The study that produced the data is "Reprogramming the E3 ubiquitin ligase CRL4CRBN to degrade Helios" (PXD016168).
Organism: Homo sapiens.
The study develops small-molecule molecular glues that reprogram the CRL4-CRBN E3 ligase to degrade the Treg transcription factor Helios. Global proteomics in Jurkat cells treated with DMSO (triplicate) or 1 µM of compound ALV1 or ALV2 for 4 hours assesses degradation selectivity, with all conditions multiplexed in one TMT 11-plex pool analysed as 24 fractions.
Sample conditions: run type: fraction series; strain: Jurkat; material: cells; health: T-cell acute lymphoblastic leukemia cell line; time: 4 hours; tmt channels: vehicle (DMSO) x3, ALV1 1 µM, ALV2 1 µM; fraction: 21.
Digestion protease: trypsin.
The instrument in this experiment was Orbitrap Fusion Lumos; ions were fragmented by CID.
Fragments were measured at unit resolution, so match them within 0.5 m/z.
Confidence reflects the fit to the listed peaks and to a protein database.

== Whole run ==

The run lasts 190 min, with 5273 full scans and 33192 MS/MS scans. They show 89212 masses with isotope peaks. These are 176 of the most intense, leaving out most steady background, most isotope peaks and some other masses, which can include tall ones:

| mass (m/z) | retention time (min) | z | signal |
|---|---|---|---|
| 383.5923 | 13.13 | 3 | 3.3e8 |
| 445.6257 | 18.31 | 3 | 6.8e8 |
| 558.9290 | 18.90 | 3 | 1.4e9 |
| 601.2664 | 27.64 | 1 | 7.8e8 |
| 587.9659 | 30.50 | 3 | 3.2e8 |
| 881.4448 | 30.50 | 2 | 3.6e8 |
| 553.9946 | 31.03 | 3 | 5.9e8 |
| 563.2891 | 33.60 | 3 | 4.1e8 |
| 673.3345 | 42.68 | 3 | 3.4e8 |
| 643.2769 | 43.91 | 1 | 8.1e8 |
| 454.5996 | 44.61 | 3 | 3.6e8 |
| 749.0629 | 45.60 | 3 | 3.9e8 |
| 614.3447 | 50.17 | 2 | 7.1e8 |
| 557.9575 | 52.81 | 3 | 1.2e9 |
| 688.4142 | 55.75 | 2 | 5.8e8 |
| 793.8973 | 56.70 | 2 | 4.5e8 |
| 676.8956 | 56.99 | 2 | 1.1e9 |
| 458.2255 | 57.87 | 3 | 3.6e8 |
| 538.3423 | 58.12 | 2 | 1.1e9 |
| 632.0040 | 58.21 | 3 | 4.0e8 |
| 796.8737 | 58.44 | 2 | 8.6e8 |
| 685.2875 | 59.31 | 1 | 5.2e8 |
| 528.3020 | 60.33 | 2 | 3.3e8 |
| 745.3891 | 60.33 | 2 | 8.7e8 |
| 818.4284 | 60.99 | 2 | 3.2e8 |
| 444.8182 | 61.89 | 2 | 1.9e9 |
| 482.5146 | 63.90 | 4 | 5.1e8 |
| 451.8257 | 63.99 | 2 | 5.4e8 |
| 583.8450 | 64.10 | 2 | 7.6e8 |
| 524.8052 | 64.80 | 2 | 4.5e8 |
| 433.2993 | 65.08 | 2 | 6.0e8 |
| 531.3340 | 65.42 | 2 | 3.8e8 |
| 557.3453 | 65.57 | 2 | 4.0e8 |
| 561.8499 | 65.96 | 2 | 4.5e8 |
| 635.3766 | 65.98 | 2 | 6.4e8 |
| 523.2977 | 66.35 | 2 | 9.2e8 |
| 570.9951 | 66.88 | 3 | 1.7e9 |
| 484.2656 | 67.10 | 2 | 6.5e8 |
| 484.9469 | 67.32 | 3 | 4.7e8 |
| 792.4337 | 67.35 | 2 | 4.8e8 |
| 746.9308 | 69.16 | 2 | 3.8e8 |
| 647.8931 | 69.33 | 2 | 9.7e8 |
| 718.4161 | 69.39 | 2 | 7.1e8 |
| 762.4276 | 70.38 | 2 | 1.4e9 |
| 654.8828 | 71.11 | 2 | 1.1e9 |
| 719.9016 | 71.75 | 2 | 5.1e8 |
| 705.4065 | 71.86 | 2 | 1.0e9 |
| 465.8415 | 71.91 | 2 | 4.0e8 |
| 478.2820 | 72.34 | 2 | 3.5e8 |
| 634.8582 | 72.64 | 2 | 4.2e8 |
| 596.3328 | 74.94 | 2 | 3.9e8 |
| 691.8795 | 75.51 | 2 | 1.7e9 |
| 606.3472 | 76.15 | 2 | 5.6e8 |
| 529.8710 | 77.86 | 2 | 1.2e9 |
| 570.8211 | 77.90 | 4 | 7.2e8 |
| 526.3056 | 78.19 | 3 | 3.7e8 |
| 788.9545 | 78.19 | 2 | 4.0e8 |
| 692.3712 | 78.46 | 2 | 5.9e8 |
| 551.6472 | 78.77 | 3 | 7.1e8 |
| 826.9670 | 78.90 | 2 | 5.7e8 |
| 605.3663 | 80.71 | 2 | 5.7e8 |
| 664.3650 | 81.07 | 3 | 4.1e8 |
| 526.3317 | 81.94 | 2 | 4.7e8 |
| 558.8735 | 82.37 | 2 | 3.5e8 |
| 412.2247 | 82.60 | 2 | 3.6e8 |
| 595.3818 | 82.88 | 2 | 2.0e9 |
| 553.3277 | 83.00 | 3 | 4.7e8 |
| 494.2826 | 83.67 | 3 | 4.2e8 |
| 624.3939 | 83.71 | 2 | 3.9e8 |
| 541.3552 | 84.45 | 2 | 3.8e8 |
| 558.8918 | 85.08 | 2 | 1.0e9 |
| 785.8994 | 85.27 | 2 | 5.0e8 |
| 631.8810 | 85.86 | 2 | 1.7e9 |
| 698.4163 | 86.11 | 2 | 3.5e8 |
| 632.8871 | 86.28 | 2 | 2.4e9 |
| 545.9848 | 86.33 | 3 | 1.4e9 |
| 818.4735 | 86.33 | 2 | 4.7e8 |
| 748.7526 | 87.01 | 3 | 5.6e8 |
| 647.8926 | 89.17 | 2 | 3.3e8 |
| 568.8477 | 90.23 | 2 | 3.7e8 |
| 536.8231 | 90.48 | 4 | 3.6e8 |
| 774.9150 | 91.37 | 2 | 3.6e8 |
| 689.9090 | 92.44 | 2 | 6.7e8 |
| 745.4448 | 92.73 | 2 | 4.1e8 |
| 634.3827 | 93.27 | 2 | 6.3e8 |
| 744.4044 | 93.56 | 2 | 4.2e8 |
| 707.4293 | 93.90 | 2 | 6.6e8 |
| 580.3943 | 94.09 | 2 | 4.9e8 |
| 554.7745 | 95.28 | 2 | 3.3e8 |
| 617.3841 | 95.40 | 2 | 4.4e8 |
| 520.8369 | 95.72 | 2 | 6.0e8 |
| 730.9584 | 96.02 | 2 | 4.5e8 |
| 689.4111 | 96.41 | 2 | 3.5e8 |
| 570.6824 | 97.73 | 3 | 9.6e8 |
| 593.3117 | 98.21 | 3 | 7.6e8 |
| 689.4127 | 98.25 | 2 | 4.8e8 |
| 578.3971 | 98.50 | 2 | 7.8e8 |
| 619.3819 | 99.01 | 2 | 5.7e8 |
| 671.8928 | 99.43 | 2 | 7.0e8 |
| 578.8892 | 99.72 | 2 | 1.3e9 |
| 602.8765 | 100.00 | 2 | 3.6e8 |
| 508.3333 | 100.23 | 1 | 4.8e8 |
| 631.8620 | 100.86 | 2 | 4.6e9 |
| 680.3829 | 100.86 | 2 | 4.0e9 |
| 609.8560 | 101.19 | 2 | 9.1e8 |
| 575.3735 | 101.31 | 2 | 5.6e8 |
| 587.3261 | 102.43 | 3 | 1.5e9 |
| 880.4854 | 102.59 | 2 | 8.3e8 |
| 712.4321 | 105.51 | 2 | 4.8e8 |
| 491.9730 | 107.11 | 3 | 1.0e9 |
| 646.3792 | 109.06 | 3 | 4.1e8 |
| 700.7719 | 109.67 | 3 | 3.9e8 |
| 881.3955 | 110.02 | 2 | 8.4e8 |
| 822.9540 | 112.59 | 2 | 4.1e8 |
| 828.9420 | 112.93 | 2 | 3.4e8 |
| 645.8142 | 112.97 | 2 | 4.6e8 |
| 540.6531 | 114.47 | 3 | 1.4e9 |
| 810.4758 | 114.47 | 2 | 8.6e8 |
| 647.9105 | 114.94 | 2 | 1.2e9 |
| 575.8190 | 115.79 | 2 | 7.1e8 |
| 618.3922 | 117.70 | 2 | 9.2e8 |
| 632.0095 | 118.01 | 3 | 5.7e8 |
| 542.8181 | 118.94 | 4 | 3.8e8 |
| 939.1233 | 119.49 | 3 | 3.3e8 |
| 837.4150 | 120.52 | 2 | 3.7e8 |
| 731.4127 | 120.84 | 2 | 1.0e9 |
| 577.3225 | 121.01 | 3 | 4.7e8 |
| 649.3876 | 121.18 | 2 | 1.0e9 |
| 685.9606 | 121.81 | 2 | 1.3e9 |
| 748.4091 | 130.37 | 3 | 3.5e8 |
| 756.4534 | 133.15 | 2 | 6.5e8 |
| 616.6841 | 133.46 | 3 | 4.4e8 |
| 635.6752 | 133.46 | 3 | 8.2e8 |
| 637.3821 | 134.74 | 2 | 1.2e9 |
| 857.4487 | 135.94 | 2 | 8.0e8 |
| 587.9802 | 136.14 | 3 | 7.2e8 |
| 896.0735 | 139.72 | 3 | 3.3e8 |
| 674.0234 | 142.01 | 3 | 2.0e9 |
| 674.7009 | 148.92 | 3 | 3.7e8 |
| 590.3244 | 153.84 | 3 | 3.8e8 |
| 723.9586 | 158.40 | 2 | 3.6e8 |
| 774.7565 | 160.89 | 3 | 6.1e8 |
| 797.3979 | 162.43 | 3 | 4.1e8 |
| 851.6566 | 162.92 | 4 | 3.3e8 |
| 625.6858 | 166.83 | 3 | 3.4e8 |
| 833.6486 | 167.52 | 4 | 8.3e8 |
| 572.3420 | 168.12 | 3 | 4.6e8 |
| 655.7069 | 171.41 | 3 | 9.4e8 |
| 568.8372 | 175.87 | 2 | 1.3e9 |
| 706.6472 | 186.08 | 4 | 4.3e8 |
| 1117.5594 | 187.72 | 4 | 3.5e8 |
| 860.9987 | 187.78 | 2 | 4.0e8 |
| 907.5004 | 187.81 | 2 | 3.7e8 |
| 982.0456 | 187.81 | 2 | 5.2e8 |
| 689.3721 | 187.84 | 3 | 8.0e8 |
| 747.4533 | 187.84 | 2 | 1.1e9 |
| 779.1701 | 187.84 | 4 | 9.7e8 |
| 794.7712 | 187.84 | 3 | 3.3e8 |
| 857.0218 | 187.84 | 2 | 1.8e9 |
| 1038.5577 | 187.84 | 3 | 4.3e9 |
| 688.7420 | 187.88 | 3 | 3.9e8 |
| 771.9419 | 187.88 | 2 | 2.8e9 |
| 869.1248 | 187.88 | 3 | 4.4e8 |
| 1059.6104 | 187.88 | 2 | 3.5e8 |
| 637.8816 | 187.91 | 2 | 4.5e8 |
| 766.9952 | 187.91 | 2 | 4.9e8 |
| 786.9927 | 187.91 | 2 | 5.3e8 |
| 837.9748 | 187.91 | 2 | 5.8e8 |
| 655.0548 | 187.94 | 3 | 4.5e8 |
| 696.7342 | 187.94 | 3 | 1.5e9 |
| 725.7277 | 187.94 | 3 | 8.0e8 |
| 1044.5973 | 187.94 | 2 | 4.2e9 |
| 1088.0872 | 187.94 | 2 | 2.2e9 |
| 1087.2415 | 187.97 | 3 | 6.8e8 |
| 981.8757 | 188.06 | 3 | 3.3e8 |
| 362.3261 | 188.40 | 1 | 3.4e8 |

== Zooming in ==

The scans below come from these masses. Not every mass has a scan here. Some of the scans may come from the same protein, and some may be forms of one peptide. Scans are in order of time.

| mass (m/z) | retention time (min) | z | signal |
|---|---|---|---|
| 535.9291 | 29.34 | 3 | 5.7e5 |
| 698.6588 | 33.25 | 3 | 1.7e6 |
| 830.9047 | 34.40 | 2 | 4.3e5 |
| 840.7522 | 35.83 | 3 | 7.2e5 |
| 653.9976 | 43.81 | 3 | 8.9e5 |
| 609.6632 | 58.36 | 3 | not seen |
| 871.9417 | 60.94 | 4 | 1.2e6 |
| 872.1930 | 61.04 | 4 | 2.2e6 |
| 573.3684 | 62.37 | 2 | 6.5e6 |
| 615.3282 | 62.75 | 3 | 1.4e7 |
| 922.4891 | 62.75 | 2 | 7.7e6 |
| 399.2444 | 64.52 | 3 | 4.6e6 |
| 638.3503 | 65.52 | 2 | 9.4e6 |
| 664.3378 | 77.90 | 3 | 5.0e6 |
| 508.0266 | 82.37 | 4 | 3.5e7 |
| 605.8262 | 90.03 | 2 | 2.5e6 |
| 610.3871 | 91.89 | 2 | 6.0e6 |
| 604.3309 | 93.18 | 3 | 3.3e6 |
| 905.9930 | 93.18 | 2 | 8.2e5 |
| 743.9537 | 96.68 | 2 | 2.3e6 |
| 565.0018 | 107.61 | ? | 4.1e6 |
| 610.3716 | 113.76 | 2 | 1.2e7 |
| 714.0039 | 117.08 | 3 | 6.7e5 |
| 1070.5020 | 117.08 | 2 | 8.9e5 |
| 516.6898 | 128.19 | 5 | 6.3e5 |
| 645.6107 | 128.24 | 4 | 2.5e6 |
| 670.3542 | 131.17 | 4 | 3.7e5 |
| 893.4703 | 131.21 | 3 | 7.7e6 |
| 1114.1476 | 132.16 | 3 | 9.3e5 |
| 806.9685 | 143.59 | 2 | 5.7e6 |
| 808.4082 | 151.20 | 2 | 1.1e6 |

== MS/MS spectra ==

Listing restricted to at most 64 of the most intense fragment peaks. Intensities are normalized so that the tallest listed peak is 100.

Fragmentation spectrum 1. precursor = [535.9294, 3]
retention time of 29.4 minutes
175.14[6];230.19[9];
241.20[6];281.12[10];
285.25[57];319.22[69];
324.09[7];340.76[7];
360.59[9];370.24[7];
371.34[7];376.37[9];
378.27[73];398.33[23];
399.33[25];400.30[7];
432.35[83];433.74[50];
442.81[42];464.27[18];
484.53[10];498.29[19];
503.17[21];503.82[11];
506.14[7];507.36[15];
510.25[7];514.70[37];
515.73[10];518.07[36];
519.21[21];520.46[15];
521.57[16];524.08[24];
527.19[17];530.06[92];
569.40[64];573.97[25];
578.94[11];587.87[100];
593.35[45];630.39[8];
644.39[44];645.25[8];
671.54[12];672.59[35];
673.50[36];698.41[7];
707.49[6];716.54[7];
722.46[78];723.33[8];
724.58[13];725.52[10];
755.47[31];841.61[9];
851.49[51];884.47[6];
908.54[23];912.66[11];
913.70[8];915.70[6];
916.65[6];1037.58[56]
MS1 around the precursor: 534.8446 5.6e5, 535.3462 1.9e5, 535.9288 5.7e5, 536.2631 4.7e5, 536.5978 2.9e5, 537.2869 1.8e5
Peptide candidates:
1. [+229.1629]-SFEEEGEHLGSR: almost certain, 99%
Fragment annotation: {"b(8) 2+": 587.87, "precursor-H2O 3+": 530.06, "y(4)": 432.35, "b(4)": 722.46, "y(7) 2+": 378.27, "y(3)": 319.22, "y(5)": 569.40, "y(5) 2+": 285.25, "b(7)": 1037.58, "b(5)": 851.49, "b(3)": 593.35, "b(9) 2+": 644.39, "y(8) 2+": 442.81, "y(7)": 755.47, "b(6)": 908.54, "y(9)-H2O 2+": 498.29, "b(2)": 464.27, "y(9) 2+": 507.36, "b(8)-H2O 2+": 578.94, "b(4) iso1": 723.33, "b(7)-H2O 2+": 510.25, "y(6)-H2O 2+": 340.76, "b(11) 2+": 716.54, "y(6)": 698.41, "y(8)": 884.47, "b(11)-H2O 2+": 707.49, "y(1)": 175.14}

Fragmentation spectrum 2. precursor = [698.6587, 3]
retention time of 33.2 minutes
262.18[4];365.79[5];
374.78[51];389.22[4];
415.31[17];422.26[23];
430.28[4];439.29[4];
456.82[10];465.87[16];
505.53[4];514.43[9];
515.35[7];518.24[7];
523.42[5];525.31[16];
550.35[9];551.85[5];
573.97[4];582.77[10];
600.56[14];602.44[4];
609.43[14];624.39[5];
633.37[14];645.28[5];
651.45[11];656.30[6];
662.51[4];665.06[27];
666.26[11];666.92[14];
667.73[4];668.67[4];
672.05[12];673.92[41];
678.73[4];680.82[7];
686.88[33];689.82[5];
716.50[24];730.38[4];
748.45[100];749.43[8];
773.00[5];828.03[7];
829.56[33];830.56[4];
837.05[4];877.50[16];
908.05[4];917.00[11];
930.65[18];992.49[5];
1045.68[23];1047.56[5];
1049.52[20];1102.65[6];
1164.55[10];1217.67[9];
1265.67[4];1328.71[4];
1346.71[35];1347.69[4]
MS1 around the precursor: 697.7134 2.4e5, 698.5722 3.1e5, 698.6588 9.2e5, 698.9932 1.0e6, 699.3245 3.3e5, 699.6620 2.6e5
Peptide candidates:
1. [+229.1629]-VGESNLTN[+0.9840]GDEPTQC[+57.0215]SR: almost certain, 99%
Fragment annotation: {"y(6)": 748.45, "y(6) 2+": 374.78, "b(11) 2+": 673.92, "b(11)": 1346.71, "b(6)": 829.56, "b(11)-H2O 2+": 665.06, "b(5)": 716.50, "b(8)": 1045.68, "y(3)": 422.26, "y(9)": 1049.52, "b(7)": 930.65, "b(6) 2+": 415.31, "b(7) 2+": 465.87, "y(7)": 877.50, "y(9) 2+": 525.31, "b(10) 2+": 609.43, "b(10)-H2O 2+": 600.56, "y(11) 2+ or y(5)-H2O": 633.37, "y(5)": 651.45, "b(15) 2+": 917.00, "y(10) 2+": 582.77, "y(10)": 1164.55, "y(4)": 550.35, "b(8)-H2O 2+": 514.43, "b(10)": 1217.67, "y(6) iso1": 749.43, "b(14)-H2O 2+": 828.03, "b(9)": 1102.65, "b(9) 2+": 551.85, "b(13) 2+": 773.00, "b(8) 2+": 523.42, "y(8)": 992.49, "y(12) 2+": 689.82, "y(11)-H2O 2+": 624.39, "y(7) 2+": 439.29, "b(11)-H2O": 1328.71, "b(15)-H2O 2+": 908.05, "b(6) iso1": 830.56, "b(14) 2+": 837.05, "y(11)": 1265.67, "y(2)": 262.18, "y(6)-H2O": 730.38, "b(11) iso1": 1347.69, "y(10)-H2O 2+": 573.97, "b(4)": 602.44}

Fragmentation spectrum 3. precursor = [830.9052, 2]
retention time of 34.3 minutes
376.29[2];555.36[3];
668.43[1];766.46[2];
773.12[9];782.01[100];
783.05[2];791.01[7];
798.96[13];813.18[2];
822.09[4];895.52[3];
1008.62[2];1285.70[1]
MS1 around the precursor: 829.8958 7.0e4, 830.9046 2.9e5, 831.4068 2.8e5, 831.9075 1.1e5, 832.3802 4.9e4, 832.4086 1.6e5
Peptide candidates:
1. [+229.1629]-QQS[+79.9663]LETC[+57.0215]EK[+229.1629]: highly likely, 85%
2. something else: less likely, 15%
Fragment annotation: {"precursor-H3PO4 2+": 782.01, "precursor-H2O 2+": 822.09, "b(3)-H3PO4": 555.36, "y(6)": 1008.62, "y(1)": 376.29, "b(4)-H3PO4": 668.43}

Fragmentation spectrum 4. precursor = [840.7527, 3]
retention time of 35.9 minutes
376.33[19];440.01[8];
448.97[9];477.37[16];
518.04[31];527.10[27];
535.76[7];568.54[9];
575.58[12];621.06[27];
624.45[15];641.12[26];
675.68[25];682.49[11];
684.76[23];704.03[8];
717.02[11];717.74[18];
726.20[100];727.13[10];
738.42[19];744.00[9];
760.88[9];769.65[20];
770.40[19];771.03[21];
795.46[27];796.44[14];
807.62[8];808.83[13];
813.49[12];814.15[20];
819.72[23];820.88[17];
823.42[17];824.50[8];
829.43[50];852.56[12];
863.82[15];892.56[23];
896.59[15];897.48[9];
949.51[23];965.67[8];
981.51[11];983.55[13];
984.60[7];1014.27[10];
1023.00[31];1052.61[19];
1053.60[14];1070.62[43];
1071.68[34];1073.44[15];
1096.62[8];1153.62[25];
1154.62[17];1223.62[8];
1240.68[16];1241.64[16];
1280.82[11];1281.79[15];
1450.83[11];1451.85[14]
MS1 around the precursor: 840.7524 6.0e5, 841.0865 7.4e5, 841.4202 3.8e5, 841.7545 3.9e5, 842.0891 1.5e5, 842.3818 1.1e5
Peptide candidates:
1. [+229.1629]-HNSNITSSPLSGDENNM[+15.9949]TK[+229.1629]: almost certain, 99%
Fragment annotation: {"y(11) 2+": 726.20, "b(8)": 1070.62, "b(8) iso1": 1071.68, "y(9) 2+": 621.06, "b(5)": 795.46, "b(10) 2+": 641.12, "y(8)": 1153.62, "y(12) 2+": 769.65, "y(4)": 738.42, "b(8)-H2O": 1052.61, "y(1)": 376.33, "b(13) 2+": 770.40, "y(8) iso1": 1154.62, "y(9)": 1240.68, "y(2)": 477.37, "y(9) iso1": 1241.64, "b(6)": 896.59, "y(3)": 624.45, "b(5) iso1": 796.44, "b(7)": 983.55, "y(5)": 852.56, "b(9)-H2O 2+": 575.58, "b(10)": 1280.82, "y(11)": 1450.83, "y(11)-H2O 2+": 717.02, "b(4)": 682.49, "y(6)": 981.51, "b(6) iso1": 897.48, "b(6) 2+": 448.97, "y(9)-NH3": 1223.62, "b(12)-H2O 2+": 704.03, "b(6)-H2O 2+": 440.01, "y(7)": 1096.62, "b(7)-H2O": 965.67, "b(8) 2+": 535.76, "b(7) iso1": 984.60}

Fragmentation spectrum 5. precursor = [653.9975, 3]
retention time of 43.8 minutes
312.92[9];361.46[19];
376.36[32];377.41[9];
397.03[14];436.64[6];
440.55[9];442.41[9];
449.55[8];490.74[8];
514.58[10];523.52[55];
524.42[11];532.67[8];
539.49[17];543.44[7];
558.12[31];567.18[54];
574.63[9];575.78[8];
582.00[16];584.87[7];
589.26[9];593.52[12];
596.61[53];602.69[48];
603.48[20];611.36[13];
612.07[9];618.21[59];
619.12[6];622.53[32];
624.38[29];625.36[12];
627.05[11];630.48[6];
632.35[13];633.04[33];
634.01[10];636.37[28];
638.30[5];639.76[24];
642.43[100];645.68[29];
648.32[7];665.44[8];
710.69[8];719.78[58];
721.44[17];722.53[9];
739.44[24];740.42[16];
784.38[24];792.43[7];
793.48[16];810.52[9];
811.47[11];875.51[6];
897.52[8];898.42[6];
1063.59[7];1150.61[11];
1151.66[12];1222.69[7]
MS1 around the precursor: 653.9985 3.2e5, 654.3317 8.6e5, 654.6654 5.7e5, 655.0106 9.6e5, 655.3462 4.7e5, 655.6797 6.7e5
Peptide candidates:
1. [+229.1629]-VISEGC[+57.0215]STSADTM[+15.9949]K[+229.1629]: almost certain, 99%
Fragment annotation: {"b(12) 2+": 719.78, "y(2)": 523.52, "b(9)-H2O 2+": 567.18, "b(10)-H2O 2+": 602.69, "y(1)": 376.36, "y(3)": 624.38, "y(4)": 739.44, "y(4)-H2O": 721.44, "b(10) 2+": 611.36, "y(3) iso1": 625.36, "y(2) iso1": 524.42, "b(9)": 1150.61, "y(4)-H2O iso1": 722.53, "y(1) iso1": 377.41, "y(5)": 810.52, "y(3) 2+": 312.92, "b(2)": 442.41, "y(6)": 897.52, "b(8) 2+": 532.67, "y(6) 2+": 449.55, "b(8)": 1063.59, "precursor-H2O 3+": 648.32, "y(8) 2+": 543.44, "y(5)-H2O": 792.43, "a(4)": 630.48, "b(6)": 875.51, "y(6) iso1": 898.42}

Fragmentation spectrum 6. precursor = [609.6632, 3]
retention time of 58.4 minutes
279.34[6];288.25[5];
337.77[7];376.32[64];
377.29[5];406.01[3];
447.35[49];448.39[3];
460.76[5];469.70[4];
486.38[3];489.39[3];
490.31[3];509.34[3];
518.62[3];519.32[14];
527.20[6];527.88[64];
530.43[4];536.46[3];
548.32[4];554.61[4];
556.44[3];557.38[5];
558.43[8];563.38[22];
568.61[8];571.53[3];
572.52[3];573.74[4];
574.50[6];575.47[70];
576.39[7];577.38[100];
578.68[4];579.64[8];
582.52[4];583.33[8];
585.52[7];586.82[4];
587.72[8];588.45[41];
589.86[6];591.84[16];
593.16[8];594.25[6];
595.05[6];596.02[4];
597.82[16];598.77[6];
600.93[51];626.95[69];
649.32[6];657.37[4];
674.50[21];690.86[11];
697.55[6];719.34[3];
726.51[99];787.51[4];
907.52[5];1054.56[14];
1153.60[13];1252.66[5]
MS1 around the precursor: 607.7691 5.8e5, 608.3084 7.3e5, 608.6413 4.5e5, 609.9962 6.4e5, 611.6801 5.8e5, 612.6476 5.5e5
Peptide candidates:
1. [+229.1629]-QQYEEM[+15.9949]VVQAK[+229.1629]: almost certain, 99%
Fragment annotation: {"b(7) 2+": 577.38, "b(10) 2+": 726.51, "y(3)": 575.47, "b(8) 2+": 626.95, "y(1)": 376.32, "b(6) 2+": 527.88, "y(2)": 447.35, "y(4)": 674.50, "b(6)": 1054.56, "b(7)": 1153.60, "b(9) 2+": 690.86, "y(3)-NH3": 558.43, "y(4) 2+": 337.77, "y(3) iso1": 576.39, "b(3)": 649.32, "y(8) 2+": 589.86, "y(1) iso1": 377.29, "y(3) 2+": 288.25, "y(3)-H2O": 557.38, "b(5)": 907.52, "b(8)": 1252.66, "y(6) 2+": 460.76, "b(2)": 486.38, "y(2) iso1": 448.39}

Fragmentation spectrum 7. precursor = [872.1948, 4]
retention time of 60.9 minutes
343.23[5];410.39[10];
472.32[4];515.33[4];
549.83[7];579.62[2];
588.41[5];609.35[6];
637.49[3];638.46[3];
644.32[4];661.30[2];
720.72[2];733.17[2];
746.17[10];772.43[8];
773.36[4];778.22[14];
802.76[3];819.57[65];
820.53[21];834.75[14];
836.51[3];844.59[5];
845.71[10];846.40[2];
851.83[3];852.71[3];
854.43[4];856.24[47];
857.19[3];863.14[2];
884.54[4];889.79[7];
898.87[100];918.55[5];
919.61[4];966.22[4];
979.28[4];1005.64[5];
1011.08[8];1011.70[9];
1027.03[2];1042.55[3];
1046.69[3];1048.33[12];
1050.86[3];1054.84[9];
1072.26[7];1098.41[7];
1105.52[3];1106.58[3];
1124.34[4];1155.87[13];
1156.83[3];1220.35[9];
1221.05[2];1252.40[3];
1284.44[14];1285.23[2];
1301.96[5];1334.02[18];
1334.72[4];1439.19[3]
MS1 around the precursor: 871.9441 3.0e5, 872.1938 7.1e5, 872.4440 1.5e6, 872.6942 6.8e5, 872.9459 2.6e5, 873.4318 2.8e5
Peptide candidates:
1. [+229.1629]-LQQQASGRPPM[+15.9949]DLQPQSSDEQVPLHEAPR at M+1: more likely than not, 80%
2. something else: less likely, 20%
Fragment annotation: {"b(14) 2+": 898.87, "y(7)": 819.57, "y(7) iso1": 820.53, "b(22) 2+": 1334.02, "b(21) 2+": 1284.44, "b(12) 2+": 778.22, "b(13) 2+": 834.75, "b(19) 2+": 1155.87, "y(28) 3+ or b(26) 3+": 1048.33, "y(15) 2+": 845.71, "y(7) 2+": 410.39, "b(20) 2+": 1220.35, "b(17) 2+": 1054.84, "b(16) 2+": 1011.08, "y(5)": 609.35, "y(8)": 918.55, "y(10) 2+": 588.41, "y(17) 2+": 966.22, "y(4)": 472.32, "y(8) iso1": 919.61, "y(9)": 1046.69}

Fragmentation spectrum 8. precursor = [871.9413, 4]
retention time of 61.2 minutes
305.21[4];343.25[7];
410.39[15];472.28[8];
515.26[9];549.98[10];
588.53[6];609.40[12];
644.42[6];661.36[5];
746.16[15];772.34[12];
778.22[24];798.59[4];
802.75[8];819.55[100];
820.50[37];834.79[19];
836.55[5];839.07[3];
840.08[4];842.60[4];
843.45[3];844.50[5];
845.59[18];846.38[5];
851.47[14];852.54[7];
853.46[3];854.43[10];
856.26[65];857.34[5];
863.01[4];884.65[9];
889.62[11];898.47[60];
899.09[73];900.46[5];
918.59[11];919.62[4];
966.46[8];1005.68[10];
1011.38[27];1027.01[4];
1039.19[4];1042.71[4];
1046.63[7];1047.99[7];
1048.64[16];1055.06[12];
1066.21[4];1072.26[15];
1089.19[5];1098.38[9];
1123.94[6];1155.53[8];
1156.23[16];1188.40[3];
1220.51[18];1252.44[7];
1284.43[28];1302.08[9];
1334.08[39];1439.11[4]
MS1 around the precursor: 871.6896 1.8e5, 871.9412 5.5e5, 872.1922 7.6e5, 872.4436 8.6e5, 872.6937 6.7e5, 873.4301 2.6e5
Peptide candidates:
1. [+229.1629]-LQQQASGRPPM[+15.9949]DLQPQSSDEQVPLHEAPR: almost certain, 99%
Fragment annotation: {"y(7)": 819.55, "b(14) 2+": 898.47, "b(22) 2+": 1334.08, "y(7) iso1": 820.50, "b(21) 2+": 1284.43, "b(16) 2+": 1011.38, "b(12) 2+": 778.22, "b(13) 2+": 834.79, "y(15) 2+": 845.59, "b(20) 2+": 1220.51, "b(26) 3+ or y(28) 3+": 1048.64, "y(7) 2+": 410.39, "b(27) 3+": 1072.26, "y(5)": 609.40, "y(8)": 918.59, "b(14)-H2O 2+": 889.62, "b(8) 2+": 549.98, "b(18) 2+": 1098.38, "y(4)": 472.28, "y(9)": 1046.63, "y(10) 2+": 588.53, "y(15)-H2O 2+": 836.55, "b(24) 2+": 1439.11, "b(5)": 798.59, "y(5) 2+": 305.21, "y(8) iso1": 919.62}

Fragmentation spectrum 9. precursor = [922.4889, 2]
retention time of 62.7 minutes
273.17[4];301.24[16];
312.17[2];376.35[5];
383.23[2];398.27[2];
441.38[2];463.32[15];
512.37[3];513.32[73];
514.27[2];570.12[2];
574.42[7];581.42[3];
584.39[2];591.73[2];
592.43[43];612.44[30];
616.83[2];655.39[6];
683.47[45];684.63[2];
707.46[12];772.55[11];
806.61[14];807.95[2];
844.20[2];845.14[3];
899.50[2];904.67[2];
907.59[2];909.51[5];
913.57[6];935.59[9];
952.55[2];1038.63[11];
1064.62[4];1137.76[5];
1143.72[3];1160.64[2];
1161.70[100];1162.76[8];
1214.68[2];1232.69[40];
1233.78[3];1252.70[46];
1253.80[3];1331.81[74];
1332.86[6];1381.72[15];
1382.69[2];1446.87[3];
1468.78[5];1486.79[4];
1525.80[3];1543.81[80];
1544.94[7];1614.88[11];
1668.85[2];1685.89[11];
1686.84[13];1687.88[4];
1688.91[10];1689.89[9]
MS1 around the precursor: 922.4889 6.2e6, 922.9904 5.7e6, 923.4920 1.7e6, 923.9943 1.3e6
Peptide candidates:
1. [+229.1629]-APDVAPEEVDESK[+229.1629]: almost certain, 99%
Fragment annotation: {"y(8)": 1161.70, "y(12)": 1543.81, "y(10)": 1331.81, "b(3)": 513.32, "b(10)": 1252.70, "b(5)": 683.47, "y(3)": 592.43, "y(9)": 1232.69, "b(4)": 612.44, "b(1)": 301.24, "y(2)": 463.32, "b(11)": 1381.72, "y(5)": 806.61, "y(4)": 707.46, "b(8)": 1038.63, "y(12) 2+": 772.55, "y(6)": 935.59, "y(8) iso1": 1162.76, "y(3)-H2O": 574.42, "y(12) iso1": 1544.94, "y(10) iso1": 1332.86, "a(5)": 655.39, "precursor-H2O 2+": 913.57, "b(12)": 1468.78, "y(1)": 376.35, "b(9)": 1137.76, "b(7)": 909.51, "a(1)": 273.17, "y(7)": 1064.62, "y(8)-H2O": 1143.72, "y(12)-H2O": 1525.80, "y(9) iso1": 1233.78, "y(11)": 1446.87, "y(8) 2+": 581.42, "b(10) iso1": 1253.80, "a(4)": 584.39, "b(3) iso1": 514.27, "y(9)-H2O": 1214.68, "b(11) iso1": 1382.69, "b(2)": 398.27, "b(5) iso1": 684.63}

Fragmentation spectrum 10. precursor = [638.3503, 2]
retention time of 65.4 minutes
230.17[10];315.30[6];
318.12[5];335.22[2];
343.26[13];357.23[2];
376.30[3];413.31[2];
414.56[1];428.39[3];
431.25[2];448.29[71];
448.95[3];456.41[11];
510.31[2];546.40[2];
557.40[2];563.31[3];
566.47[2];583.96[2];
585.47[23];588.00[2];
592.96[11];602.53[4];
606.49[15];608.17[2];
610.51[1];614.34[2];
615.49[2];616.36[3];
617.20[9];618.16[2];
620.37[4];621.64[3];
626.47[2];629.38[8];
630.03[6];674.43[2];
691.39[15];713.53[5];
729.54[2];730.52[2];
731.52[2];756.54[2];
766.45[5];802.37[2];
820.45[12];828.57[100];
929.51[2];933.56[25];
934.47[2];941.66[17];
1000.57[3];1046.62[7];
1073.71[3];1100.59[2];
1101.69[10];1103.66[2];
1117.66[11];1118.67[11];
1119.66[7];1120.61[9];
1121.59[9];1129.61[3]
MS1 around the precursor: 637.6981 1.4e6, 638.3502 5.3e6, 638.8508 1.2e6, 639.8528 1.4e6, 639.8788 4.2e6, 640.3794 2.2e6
Peptide candidates:
1. [+229.1629]-LIEQDLC[+57.0215]R: highly likely, 85%
2. [+229.1629]-LLEQDLC[+57.0215]R: less likely, 10%
Fragment annotation, taking the likeliest candidate: {"b(5)": 828.57, "y(3)": 448.29, "y(7)": 933.56, "b(3)": 585.47, "b(6)": 941.66, "y(5)": 691.39, "b(1)": 343.26, "y(6)": 820.45, "b(2)": 456.41, "b(7)": 1101.69, "precursor-H2O 2+": 629.38, "a(1)": 315.30, "b(4)": 713.53, "y(2)-NH3": 318.12, "y(4)": 563.31, "a(2)": 428.39, "a(7)": 1073.71, "y(2)": 335.22, "y(7) iso1": 934.47}

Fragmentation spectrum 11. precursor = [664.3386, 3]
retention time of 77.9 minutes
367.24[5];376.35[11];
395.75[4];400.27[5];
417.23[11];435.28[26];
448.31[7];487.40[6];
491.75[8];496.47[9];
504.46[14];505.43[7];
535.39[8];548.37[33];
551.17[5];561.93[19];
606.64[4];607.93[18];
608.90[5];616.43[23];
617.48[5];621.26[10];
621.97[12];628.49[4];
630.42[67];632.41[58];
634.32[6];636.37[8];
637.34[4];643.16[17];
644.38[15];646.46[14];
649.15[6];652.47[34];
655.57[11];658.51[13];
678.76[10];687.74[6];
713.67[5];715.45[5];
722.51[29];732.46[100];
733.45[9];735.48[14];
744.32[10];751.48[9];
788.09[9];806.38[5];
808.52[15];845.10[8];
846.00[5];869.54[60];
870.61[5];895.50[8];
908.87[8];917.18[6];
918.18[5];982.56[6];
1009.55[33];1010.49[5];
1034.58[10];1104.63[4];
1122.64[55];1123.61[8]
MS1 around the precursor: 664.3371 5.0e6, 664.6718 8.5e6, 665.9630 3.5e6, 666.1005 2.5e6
Peptide candidates:
1. [+229.1629]-AFSESGSNLHALMNQR: almost certain, 99%
Fragment annotation: {"y(6)": 732.46, "b(10) 2+": 630.42, "y(7)": 869.54, "b(9)": 1122.64, "y(4)": 548.37, "b(8)": 1009.55, "b(12) 2+": 722.51, "y(7) 2+": 435.28, "b(9) 2+": 561.93, "b(6)": 808.52, "b(4)-H2O": 646.46, "precursor-H2O 3+": 658.51, "y(12)-H2O 2+": 655.57, "y(3)": 417.23, "y(11) 2+ or b(10)-H2O 2+": 621.26, "b(5)": 751.48, "b(8)-H2O 2+": 496.47, "b(13) 2+": 788.09, "b(9) iso1": 1123.61, "b(7)": 895.50, "b(14) 2+": 845.10, "b(3)": 535.39, "y(8) 2+": 491.75, "b(2)": 448.31, "y(8)": 982.56, "y(3)-NH3": 400.27, "b(8) iso1": 1010.49, "y(6)-NH3": 715.45, "y(7) iso1": 870.61, "b(9)-H2O": 1104.63}

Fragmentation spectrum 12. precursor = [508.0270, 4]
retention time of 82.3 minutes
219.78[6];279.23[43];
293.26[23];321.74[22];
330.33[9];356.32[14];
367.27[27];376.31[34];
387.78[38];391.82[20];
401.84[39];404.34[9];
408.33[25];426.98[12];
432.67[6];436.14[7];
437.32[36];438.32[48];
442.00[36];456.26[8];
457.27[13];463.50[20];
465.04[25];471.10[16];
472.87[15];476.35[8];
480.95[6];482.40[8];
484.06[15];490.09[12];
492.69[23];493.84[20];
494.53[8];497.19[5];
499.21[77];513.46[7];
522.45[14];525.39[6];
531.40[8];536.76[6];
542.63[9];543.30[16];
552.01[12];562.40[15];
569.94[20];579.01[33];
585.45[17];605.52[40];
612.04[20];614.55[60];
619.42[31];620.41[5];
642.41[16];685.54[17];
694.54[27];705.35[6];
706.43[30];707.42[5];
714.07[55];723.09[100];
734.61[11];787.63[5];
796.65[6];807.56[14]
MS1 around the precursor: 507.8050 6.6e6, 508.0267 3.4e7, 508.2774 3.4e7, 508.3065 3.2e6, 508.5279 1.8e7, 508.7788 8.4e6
Peptide candidates:
1. [+229.1629]-HAFGC[+57.0215]ALVHTSGWK[+229.1629]: almost certain, 99%
Fragment annotation: {"y(11) 2+": 723.09, "y(9) 2+": 614.55, "b(2)": 438.32, "b(5) 2+": 401.84, "b(10) 3+": 442.00, "b(6) 2+": 437.32, "y(1)": 376.31, "y(8) 2+": 579.01, "y(3)": 619.42, "y(4)": 706.43, "b(1)": 367.27, "y(10) 2+": 694.54, "b(3) 2+": 293.26, "b(4) 2+": 321.74, "b(9) 2+": 612.04, "b(3)": 585.45, "b(4)": 642.41, "b(8) 2+": 543.30, "y(6) 2+": 472.87, "y(2)": 562.40, "y(7) 2+": 522.45, "y(5)": 807.56, "b(12) 2+": 734.61, "y(7)-H2O 2+": 513.46, "y(12) 2+": 796.65, "b(2) 2+": 219.78, "y(3) iso1": 620.41, "y(4) iso1": 707.42, "y(12)-H2O 2+": 787.63}

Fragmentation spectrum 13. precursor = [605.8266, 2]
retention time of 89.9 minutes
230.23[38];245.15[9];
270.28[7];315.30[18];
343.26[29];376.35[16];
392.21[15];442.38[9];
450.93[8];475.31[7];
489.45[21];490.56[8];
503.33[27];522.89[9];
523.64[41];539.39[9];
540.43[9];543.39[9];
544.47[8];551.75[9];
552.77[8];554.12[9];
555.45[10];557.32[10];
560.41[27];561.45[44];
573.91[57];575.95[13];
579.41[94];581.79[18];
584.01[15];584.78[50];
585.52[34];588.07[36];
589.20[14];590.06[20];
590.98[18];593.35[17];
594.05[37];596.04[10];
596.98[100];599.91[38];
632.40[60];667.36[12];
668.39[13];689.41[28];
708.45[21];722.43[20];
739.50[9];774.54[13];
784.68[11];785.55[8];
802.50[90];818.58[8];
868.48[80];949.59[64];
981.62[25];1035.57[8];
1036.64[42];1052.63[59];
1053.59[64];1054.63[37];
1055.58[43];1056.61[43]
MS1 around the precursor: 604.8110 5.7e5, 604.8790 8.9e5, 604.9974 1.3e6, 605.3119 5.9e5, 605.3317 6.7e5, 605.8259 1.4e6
Peptide candidates:
1. [+229.1629]-IC[+57.0215]EGLFSR: almost certain, 99%
Fragment annotation: {"precursor-H2O 2+": 596.98, "y(5)": 579.41, "b(5)": 802.50, "y(7)": 868.48, "b(6)": 949.59, "b(3)": 632.40, "b(7)": 1036.64, "b(1)": 343.26, "b(4)": 689.41, "b(2)": 503.33, "y(6)": 708.45, "a(1)": 315.30, "y(3)-NH3": 392.21, "a(5)": 774.54, "y(2)-NH3": 245.15, "a(2)": 475.31}

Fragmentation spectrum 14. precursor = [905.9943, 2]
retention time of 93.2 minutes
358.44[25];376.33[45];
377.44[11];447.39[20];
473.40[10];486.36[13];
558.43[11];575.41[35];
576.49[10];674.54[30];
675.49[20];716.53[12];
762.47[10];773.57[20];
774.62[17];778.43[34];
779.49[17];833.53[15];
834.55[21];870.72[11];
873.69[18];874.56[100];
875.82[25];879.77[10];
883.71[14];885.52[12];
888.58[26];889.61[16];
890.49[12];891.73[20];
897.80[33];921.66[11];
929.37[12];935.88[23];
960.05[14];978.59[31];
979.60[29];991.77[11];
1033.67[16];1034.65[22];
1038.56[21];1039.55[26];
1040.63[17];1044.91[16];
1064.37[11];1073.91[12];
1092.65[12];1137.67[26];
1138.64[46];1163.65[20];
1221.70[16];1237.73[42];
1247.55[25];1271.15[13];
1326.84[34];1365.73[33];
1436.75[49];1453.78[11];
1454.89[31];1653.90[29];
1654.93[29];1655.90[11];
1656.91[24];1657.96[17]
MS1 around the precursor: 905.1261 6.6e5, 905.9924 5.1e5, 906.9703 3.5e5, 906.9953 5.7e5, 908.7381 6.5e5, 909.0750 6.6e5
Relative to scan 6, the neutral mass is about 15.99 Da lighter. Recurring here: that scan's b(2), y(1), y(2), y(3) and y(4). Shifted by that mass: that scan's b(6) to 1038.56, b(7) to 1137.67.
Peptide candidates:
1. [+229.1629]-QQYEEMVVQAK[+229.1629]: almost certain, 99%
Fragment annotation: {"y(10)-NH3": 1436.75, "y(1)": 376.33, "y(3)": 575.41, "b(4)": 778.43, "y(4)": 674.54, "b(7)": 1137.67, "b(6)": 1038.56, "y(2)": 447.39, "y(5)": 773.57, "b(4) iso1": 779.49, "y(7)": 1033.67, "b(2)": 486.36, "y(1) iso1": 377.44, "y(10)": 1453.78, "y(3)-NH3": 558.43, "y(3) iso1": 576.49}

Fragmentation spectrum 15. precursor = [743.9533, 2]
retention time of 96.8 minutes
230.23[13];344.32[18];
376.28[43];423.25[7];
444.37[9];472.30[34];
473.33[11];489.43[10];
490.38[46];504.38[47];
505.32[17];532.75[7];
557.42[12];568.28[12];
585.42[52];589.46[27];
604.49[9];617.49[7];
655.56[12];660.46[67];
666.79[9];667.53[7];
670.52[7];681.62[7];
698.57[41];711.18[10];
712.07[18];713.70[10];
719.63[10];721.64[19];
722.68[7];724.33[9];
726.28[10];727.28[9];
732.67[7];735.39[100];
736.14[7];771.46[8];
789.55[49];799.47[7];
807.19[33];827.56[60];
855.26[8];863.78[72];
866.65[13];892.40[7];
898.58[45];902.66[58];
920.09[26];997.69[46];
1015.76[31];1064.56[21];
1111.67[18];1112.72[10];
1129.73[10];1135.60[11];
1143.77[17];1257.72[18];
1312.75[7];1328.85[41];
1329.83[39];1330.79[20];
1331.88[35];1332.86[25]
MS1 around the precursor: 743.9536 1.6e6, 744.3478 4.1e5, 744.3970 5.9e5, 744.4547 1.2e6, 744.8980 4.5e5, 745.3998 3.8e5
Peptide candidates:
1. [+229.1629]-NQLLEAVNK[+229.1629]: almost certain, 99%
Fragment annotation: {"precursor-H2O 2+": 735.39, "y(4)": 660.46, "b(5)": 827.56, "y(6)": 902.66, "b(3)": 585.42, "y(5)": 789.55, "b(7)": 997.69, "y(2)": 490.38, "b(6)": 898.58, "y(1)": 376.28, "b(4)": 698.57, "b(2)": 472.30, "y(7)": 1015.76, "y(3)": 589.46, "b(1)": 344.32, "b(8)": 1111.67, "y(8)": 1143.77, "a(3)": 557.42, "b(3)-NH3": 568.28, "b(8) iso1": 1112.72, "a(2)": 444.37, "y(5)-H2O": 771.46, "a(4)": 670.52, "a(5)": 799.47, "b(4)-NH3": 681.62}

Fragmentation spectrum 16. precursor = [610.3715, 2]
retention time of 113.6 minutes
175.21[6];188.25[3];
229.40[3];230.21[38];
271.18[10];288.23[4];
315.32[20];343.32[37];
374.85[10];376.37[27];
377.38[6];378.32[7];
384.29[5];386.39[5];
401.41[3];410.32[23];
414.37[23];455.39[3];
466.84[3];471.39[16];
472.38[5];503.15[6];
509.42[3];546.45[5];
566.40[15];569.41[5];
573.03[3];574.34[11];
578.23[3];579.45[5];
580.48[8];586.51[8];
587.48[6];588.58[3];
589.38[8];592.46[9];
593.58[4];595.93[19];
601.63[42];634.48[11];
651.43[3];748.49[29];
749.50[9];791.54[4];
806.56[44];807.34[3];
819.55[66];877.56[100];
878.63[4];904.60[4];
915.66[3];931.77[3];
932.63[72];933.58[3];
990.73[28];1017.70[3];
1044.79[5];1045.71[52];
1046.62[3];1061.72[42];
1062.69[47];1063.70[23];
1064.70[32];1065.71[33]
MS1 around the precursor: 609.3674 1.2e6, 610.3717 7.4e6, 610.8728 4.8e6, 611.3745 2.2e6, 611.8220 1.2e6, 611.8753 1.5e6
Peptide candidates:
1. [+229.1629]-LAGYNALLR: almost certain, 99%
Fragment annotation: {"y(8)": 877.56, "b(7)": 932.63, "b(6)": 819.55, "b(8)": 1045.71, "y(7)": 806.56, "precursor-H2O 2+": 601.63, "b(1)": 343.32, "b(5)": 748.49, "b(2)": 414.37, "a(1)": 315.32, "b(3)": 471.39, "b(4)": 634.48, "y(2)-NH3": 271.18, "y(6)": 749.50, "y(5)": 586.51, "y(1)": 175.21, "y(5)-NH3": 569.41, "y(3)-NH3": 384.29, "a(2)": 386.39, "y(2)": 288.23, "a(6)": 791.54, "y(8) iso1": 878.63, "a(7)": 904.60, "b(7) iso1": 933.58, "y(3)": 401.41, "b(8) iso1": 1046.62, "b(7)-NH3": 915.66, "a(8)": 1017.70, "y(4)-NH3": 455.39}

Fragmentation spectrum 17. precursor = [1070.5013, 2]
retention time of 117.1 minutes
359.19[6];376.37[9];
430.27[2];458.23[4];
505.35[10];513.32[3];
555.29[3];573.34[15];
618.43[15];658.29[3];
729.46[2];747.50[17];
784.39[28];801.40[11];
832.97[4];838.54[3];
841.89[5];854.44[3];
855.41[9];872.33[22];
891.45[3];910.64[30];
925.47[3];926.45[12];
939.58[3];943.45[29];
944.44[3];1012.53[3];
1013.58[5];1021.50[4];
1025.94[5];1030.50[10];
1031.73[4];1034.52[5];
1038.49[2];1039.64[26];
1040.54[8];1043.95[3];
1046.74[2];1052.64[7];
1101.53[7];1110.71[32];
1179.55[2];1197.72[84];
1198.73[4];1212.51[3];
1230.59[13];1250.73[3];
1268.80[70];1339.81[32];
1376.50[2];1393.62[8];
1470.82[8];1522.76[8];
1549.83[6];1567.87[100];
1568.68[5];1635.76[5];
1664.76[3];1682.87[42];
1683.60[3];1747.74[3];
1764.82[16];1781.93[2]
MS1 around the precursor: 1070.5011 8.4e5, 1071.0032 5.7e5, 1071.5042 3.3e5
Peptide candidates:
1. NEDVDPMAASAEYELEK[+229.1629]: almost certain, 99%
Fragment annotation: {"y(12)": 1567.87, "y(8)": 1197.72, "y(9)": 1268.80, "y(13)": 1682.87, "y(7)": 1110.71, "y(10)": 1339.81, "y(5)": 910.64, "b(9)": 943.45, "b(7)-NH3": 784.39, "y(6)": 1039.64, "b(8)": 872.33, "y(4)": 747.50, "b(16)": 1764.82, "b(5)": 573.34, "y(3)": 618.43, "b(12)": 1230.59, "b(9)-NH3": 926.45, "b(7)": 801.40, "b(10)": 1030.50, "y(2)": 505.35, "y(1)": 376.37, "b(8)-NH3": 855.41, "y(6) iso1": 1040.54, "y(11)": 1470.82, "b(14)": 1522.76, "b(13)": 1393.62, "b(11)": 1101.53, "b(3)": 359.19, "y(12)-H2O": 1549.83, "b(15)": 1635.76, "y(12) iso1": 1568.68, "b(4)": 458.23, "y(8) iso1": 1198.73, "y(13)-H2O 2+": 832.97, "b(9)-H2O": 925.47, "y(9)-H2O": 1250.73, "b(10)-H2O": 1012.53, "b(9) iso1": 944.44, "b(16)-NH3": 1747.74, "y(14) 2+": 891.45, "b(5)-H2O": 555.29, "b(12)-H2O": 1212.51, "b(8)-H2O": 854.44, "y(4)-H2O": 729.46, "y(14)": 1781.93, "a(4)": 430.27}

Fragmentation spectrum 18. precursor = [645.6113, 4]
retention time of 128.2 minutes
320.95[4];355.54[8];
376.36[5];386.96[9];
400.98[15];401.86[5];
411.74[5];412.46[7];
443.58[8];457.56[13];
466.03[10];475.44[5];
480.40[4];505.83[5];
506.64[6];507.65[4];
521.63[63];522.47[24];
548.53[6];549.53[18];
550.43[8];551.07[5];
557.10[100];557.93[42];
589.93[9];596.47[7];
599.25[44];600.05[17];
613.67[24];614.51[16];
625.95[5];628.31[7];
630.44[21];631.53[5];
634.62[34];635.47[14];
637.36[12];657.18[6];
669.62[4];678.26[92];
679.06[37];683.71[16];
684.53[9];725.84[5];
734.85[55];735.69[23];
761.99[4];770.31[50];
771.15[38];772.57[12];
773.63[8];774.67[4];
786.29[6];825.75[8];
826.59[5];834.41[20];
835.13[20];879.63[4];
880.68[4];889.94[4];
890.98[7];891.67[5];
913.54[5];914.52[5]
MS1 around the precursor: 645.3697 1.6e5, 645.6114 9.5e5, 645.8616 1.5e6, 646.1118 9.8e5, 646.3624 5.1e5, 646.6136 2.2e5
Peptide candidates:
1. [+229.1629]-HLC[+57.0215]C[+57.0215]LQALSAVSTHPSIVK[+229.1629]: almost certain, 99%
Fragment annotation: {"b(7) 2+": 557.10, "y(11) 2+": 678.26, "b(6) 2+": 521.63, "y(12) 2+": 734.85, "y(13) 2+": 770.31, "y(9) 2+": 599.25, "y(10) 2+": 634.62, "b(8) 2+": 613.67, "y(14) 2+": 834.41, "y(8) 2+": 549.53, "b(4) 2+": 400.98, "y(5)": 772.57, "y(9)-H2O 2+": 589.93, "y(5) 2+": 386.96, "y(1)": 376.36, "b(5)": 913.54, "y(2)": 475.44, "b(2)": 480.40}

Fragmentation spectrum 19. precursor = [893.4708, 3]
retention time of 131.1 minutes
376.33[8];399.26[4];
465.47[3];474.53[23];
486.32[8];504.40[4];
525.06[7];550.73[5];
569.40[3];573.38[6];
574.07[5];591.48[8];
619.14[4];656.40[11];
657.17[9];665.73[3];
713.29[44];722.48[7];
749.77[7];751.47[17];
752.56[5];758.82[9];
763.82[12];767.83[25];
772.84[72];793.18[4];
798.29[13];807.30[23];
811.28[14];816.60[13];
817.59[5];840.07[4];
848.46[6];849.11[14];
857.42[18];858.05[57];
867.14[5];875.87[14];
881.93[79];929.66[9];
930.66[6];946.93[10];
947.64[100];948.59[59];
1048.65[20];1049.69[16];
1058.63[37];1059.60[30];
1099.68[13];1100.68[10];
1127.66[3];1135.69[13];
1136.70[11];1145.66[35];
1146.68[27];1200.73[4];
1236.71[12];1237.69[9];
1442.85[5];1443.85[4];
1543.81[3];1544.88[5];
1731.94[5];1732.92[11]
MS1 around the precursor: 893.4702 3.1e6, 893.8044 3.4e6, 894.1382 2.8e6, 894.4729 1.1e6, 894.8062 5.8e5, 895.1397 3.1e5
Peptide candidates:
1. [+229.1629]-QDTLELESPSLTSTPVC[+57.0215]SQK[+229.1629]: almost certain, 99%
Fragment annotation: {"y(6)": 947.64, "b(12) 2+": 772.84, "y(6) iso1": 948.59, "b(11)-H2O 2+": 713.29, "b(7)": 1058.63, "b(8)": 1145.66, "b(7) iso1": 1059.60, "b(8) iso1": 1146.68, "y(12) 2+": 767.83, "y(6) 2+": 474.53, "y(7)": 1048.65, "b(14)-H2O 2+": 857.42, "y(4)": 751.47, "y(7) iso1": 1049.69, "y(14) 2+": 875.87, "y(13) 2+": 811.28, "y(8)": 1135.69, "b(5)": 816.60, "y(9)": 1236.71, "y(14)-NH3": 1732.92, "b(10)-H2O 2+": 656.40, "y(8) iso1": 1136.70, "b(6)": 929.66, "y(9) iso1": 1237.69, "y(1)": 376.33, "y(3)": 591.48, "y(2)-H2O": 486.32, "y(7) 2+": 525.06, "y(4) iso1": 752.56, "b(14)": 1731.94, "b(11)": 1442.85, "b(5) iso1": 817.59, "y(2)": 504.40, "y(9) 2+": 619.14, "b(11) iso1": 1443.85, "b(12)": 1543.81, "b(8)-H2O": 1127.66}

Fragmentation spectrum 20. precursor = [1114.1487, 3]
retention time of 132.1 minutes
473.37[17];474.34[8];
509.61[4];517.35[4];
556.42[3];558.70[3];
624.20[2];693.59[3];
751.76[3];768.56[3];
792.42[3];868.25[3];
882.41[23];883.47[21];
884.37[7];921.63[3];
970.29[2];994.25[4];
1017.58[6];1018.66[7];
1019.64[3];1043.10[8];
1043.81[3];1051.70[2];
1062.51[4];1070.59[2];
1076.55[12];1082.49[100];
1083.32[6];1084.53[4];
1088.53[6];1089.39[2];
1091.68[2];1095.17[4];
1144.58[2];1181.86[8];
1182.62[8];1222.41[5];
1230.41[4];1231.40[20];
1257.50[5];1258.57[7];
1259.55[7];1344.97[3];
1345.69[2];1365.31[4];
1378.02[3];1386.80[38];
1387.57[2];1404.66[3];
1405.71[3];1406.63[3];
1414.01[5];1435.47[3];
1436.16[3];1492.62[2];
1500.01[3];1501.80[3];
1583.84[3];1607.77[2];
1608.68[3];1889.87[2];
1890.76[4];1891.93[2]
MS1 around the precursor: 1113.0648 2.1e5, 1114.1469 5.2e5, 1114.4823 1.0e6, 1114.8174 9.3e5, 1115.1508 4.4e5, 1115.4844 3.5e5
Peptide candidates:
1. [+229.1629]-DGDSYDPYDFSDTEEEMPQVHT[+79.9663]PK[+229.1629]: highly likely, 90%
Fragment annotation: {"b(6)": 882.41, "y(2)": 473.37, "y(6)": 1018.66, "y(7)-H3PO4": 1017.58, "b(9)": 1257.50, "b(3)": 517.35, "y(6) iso1": 1019.64, "y(4)-H3PO4": 693.59, "b(10) iso1": 1405.71, "y(11)-H3PO4 2+": 768.56, "y(3)-H3PO4": 556.42, "b(10)": 1404.66}

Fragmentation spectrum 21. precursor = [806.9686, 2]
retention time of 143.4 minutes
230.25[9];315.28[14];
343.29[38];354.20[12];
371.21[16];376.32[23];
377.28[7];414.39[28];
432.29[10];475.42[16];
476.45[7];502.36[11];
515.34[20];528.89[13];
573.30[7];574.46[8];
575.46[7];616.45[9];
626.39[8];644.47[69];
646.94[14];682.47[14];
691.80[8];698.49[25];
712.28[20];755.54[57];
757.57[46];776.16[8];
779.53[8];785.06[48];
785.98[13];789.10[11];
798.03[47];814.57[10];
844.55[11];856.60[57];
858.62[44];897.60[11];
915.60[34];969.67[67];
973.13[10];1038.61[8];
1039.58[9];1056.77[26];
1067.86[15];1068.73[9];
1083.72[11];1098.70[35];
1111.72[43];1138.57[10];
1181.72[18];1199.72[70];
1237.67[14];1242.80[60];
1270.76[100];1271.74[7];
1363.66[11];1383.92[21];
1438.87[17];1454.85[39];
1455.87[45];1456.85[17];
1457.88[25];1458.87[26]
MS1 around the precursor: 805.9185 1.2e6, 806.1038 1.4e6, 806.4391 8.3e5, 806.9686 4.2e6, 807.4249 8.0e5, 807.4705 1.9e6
Peptide candidates:
1. [+229.1629]-LATQ[+0.9840]LTGPVMPVR: almost certain, 99%
Fragment annotation: {"y(12)": 1270.76, "y(11)": 1199.72, "b(4)": 644.47, "y(9)": 969.67, "b(10)": 1242.80, "y(7)": 755.54, "y(8)": 856.60, "precursor-H2O 2+": 798.03, "b(5)": 757.57, "b(6)": 858.62, "b(9)": 1111.72, "b(1)": 343.29, "y(10)": 1098.70, "b(7)": 915.60, "b(2)": 414.39, "y(6)": 698.49, "b(3)": 515.34, "y(11)-H2O": 1181.72, "b(12)": 1438.87, "y(3)": 371.21, "a(1)": 315.28, "y(3)-NH3": 354.20, "b(7)-H2O": 897.60, "y(4)": 502.36, "a(9)": 1083.72, "a(4)": 616.45, "b(4)-H2O": 626.39, "y(12) iso1": 1271.74}

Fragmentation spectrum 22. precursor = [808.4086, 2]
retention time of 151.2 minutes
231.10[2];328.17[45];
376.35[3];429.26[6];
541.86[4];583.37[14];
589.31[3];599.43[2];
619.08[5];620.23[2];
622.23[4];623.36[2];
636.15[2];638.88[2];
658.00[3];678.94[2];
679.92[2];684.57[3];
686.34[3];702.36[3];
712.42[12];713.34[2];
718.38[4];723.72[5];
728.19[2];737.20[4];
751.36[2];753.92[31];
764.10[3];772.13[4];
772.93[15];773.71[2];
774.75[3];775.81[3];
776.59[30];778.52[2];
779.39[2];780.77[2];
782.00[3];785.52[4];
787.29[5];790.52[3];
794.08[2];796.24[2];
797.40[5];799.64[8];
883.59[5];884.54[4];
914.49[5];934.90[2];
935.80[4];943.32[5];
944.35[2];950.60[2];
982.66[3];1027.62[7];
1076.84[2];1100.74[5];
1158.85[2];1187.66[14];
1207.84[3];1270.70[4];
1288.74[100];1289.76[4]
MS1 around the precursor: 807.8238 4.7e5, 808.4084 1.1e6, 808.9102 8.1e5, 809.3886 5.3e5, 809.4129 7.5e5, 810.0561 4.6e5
Peptide candidates:
1. [+229.1629]-EILAEELC[+57.0215]TPPD: almost certain, 99%
Fragment annotation: {"b(9)": 1288.74, "y(3)": 328.17, "b(8)": 1187.66, "precursor-H2O 2+": 799.64, "b(7)": 1027.62, "y(4)": 429.26, "b(6)": 914.49, "b(9)-H2O": 1270.70, "b(9) iso1": 1289.76, "b(5)": 785.52, "y(6)": 702.36, "y(5)": 589.31, "y(2)": 231.10}

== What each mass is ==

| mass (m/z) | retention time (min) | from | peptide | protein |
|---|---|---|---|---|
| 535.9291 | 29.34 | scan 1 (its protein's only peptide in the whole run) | [+229.1629]-SFEEEGEHLGSR | OSBPL1A (rests on one peptide) |
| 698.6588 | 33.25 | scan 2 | [+229.1629]-VGESNLTN[+0.9840]GDEPTQC[+57.0215]SR | MMS19 |
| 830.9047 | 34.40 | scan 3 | [+229.1629]-QQS[+79.9663]LETC[+57.0215]EK[+229.1629] | ARHGAP11A |
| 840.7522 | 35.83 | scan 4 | [+229.1629]-HNSNITSSPLSGDENNM[+15.9949]TK[+229.1629] | ARHGAP11A |
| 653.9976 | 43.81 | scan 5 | [+229.1629]-VISEGC[+57.0215]STSADTM[+15.9949]K[+229.1629] | KIF16B |
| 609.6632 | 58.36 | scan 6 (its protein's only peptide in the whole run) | [+229.1629]-QQYEEM[+15.9949]VVQAK[+229.1629] | TBC1D14 (rests on one peptide) |
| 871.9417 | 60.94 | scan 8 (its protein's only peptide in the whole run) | [+229.1629]-LQQQASGRPPM[+15.9949]DLQPQSSDEQVPLHEAPR | AP5S1 (rests on one peptide) |
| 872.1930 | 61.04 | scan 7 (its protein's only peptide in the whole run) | [+229.1629]-LQQQASGRPPM[+15.9949]DLQPQSSDEQVPLHEAPR at M+1 (uncertain) | AP5S1, if the peptide is right (rests on one peptide) |
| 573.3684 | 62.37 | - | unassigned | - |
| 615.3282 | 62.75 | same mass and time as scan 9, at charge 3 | [+229.1629]-APDVAPEEVDESK[+229.1629] | PPP1R9B |
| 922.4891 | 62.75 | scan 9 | [+229.1629]-APDVAPEEVDESK[+229.1629] | PPP1R9B |
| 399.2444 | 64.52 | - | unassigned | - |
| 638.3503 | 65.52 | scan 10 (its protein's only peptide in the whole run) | [+229.1629]-LIEQDLC[+57.0215]R | JADE2 (or a close relative) (rests on one peptide) |
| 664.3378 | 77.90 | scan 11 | [+229.1629]-AFSESGSNLHALMNQR | ARHGAP11A |
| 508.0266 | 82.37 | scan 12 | [+229.1629]-HAFGC[+57.0215]ALVHTSGWK[+229.1629] | ELAC2 |
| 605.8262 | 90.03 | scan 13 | [+229.1629]-IC[+57.0215]EGLFSR | KIF16B |
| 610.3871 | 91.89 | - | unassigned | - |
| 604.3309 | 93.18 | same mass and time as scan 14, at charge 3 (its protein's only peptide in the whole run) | [+229.1629]-QQYEEMVVQAK[+229.1629] | TBC1D14 (rests on one peptide) |
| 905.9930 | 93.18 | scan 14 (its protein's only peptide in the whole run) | [+229.1629]-QQYEEMVVQAK[+229.1629] | TBC1D14 (rests on one peptide) |
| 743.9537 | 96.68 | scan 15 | [+229.1629]-NQLLEAVNK[+229.1629] | KNSTRN |
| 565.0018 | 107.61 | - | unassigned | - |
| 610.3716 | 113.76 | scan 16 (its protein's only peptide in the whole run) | [+229.1629]-LAGYNALLR | MBTD1 (rests on one peptide) |
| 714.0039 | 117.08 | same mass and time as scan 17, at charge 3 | NEDVDPMAASAEYELEK[+229.1629] | PPP1R9B |
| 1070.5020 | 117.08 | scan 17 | NEDVDPMAASAEYELEK[+229.1629] | PPP1R9B |
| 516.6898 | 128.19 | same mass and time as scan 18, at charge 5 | [+229.1629]-HLC[+57.0215]C[+57.0215]LQALSAVSTHPSIVK[+229.1629] | MMS19 |
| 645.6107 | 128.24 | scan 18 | [+229.1629]-HLC[+57.0215]C[+57.0215]LQALSAVSTHPSIVK[+229.1629] | MMS19 |
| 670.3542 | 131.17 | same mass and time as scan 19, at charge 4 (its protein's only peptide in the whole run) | [+229.1629]-QDTLELESPSLTSTPVC[+57.0215]SQK[+229.1629] | MYBL2 (rests on one peptide) |
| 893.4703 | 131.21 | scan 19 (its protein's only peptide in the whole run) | [+229.1629]-QDTLELESPSLTSTPVC[+57.0215]SQK[+229.1629] | MYBL2 (rests on one peptide) |
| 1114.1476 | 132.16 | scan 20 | [+229.1629]-DGDSYDPYDFSDTEEEMPQVHT[+79.9663]PK[+229.1629] | MCM3 |
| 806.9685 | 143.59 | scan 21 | [+229.1629]-LATQ[+0.9840]LTGPVMPVR | RPL13 |
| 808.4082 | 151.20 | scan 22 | [+229.1629]-EILAEELC[+57.0215]TPPD | ELAC2 |

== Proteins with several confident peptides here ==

- Scans 2 and 18: 2 peptides of MMS19 nucleotide excision repair protein homolog (MMS19, Q96T76). These scans cover residues 535-570 of its 1030 residues.
- Scans 3, 4 and 11: 3 peptides of Rho GTPase-activating protein 11A (ARHGAP11A, Q6P4F7). These scans cover residues 575-593, 602-617 and 785-793 of its 1023 residues.
- Scans 5 and 13: 2 peptides of Kinesin-like protein KIF16B (KIF16B, Q96L93). These scans cover residues 125-132 and 1136-1149 of its 1317 residues.
- Scans 9 and 17: 2 peptides of Neurabin-2 (PPP1R9B, Q96SB3). These scans cover residues 371-383 and 471-487 of its 817 residues.
- Scans 12 and 22: 2 peptides of Zinc phosphodiesterase ELAC protein 2 (ELAC2, Q9BQ52). These scans cover residues 290-301 and 647-660 of its 826 residues.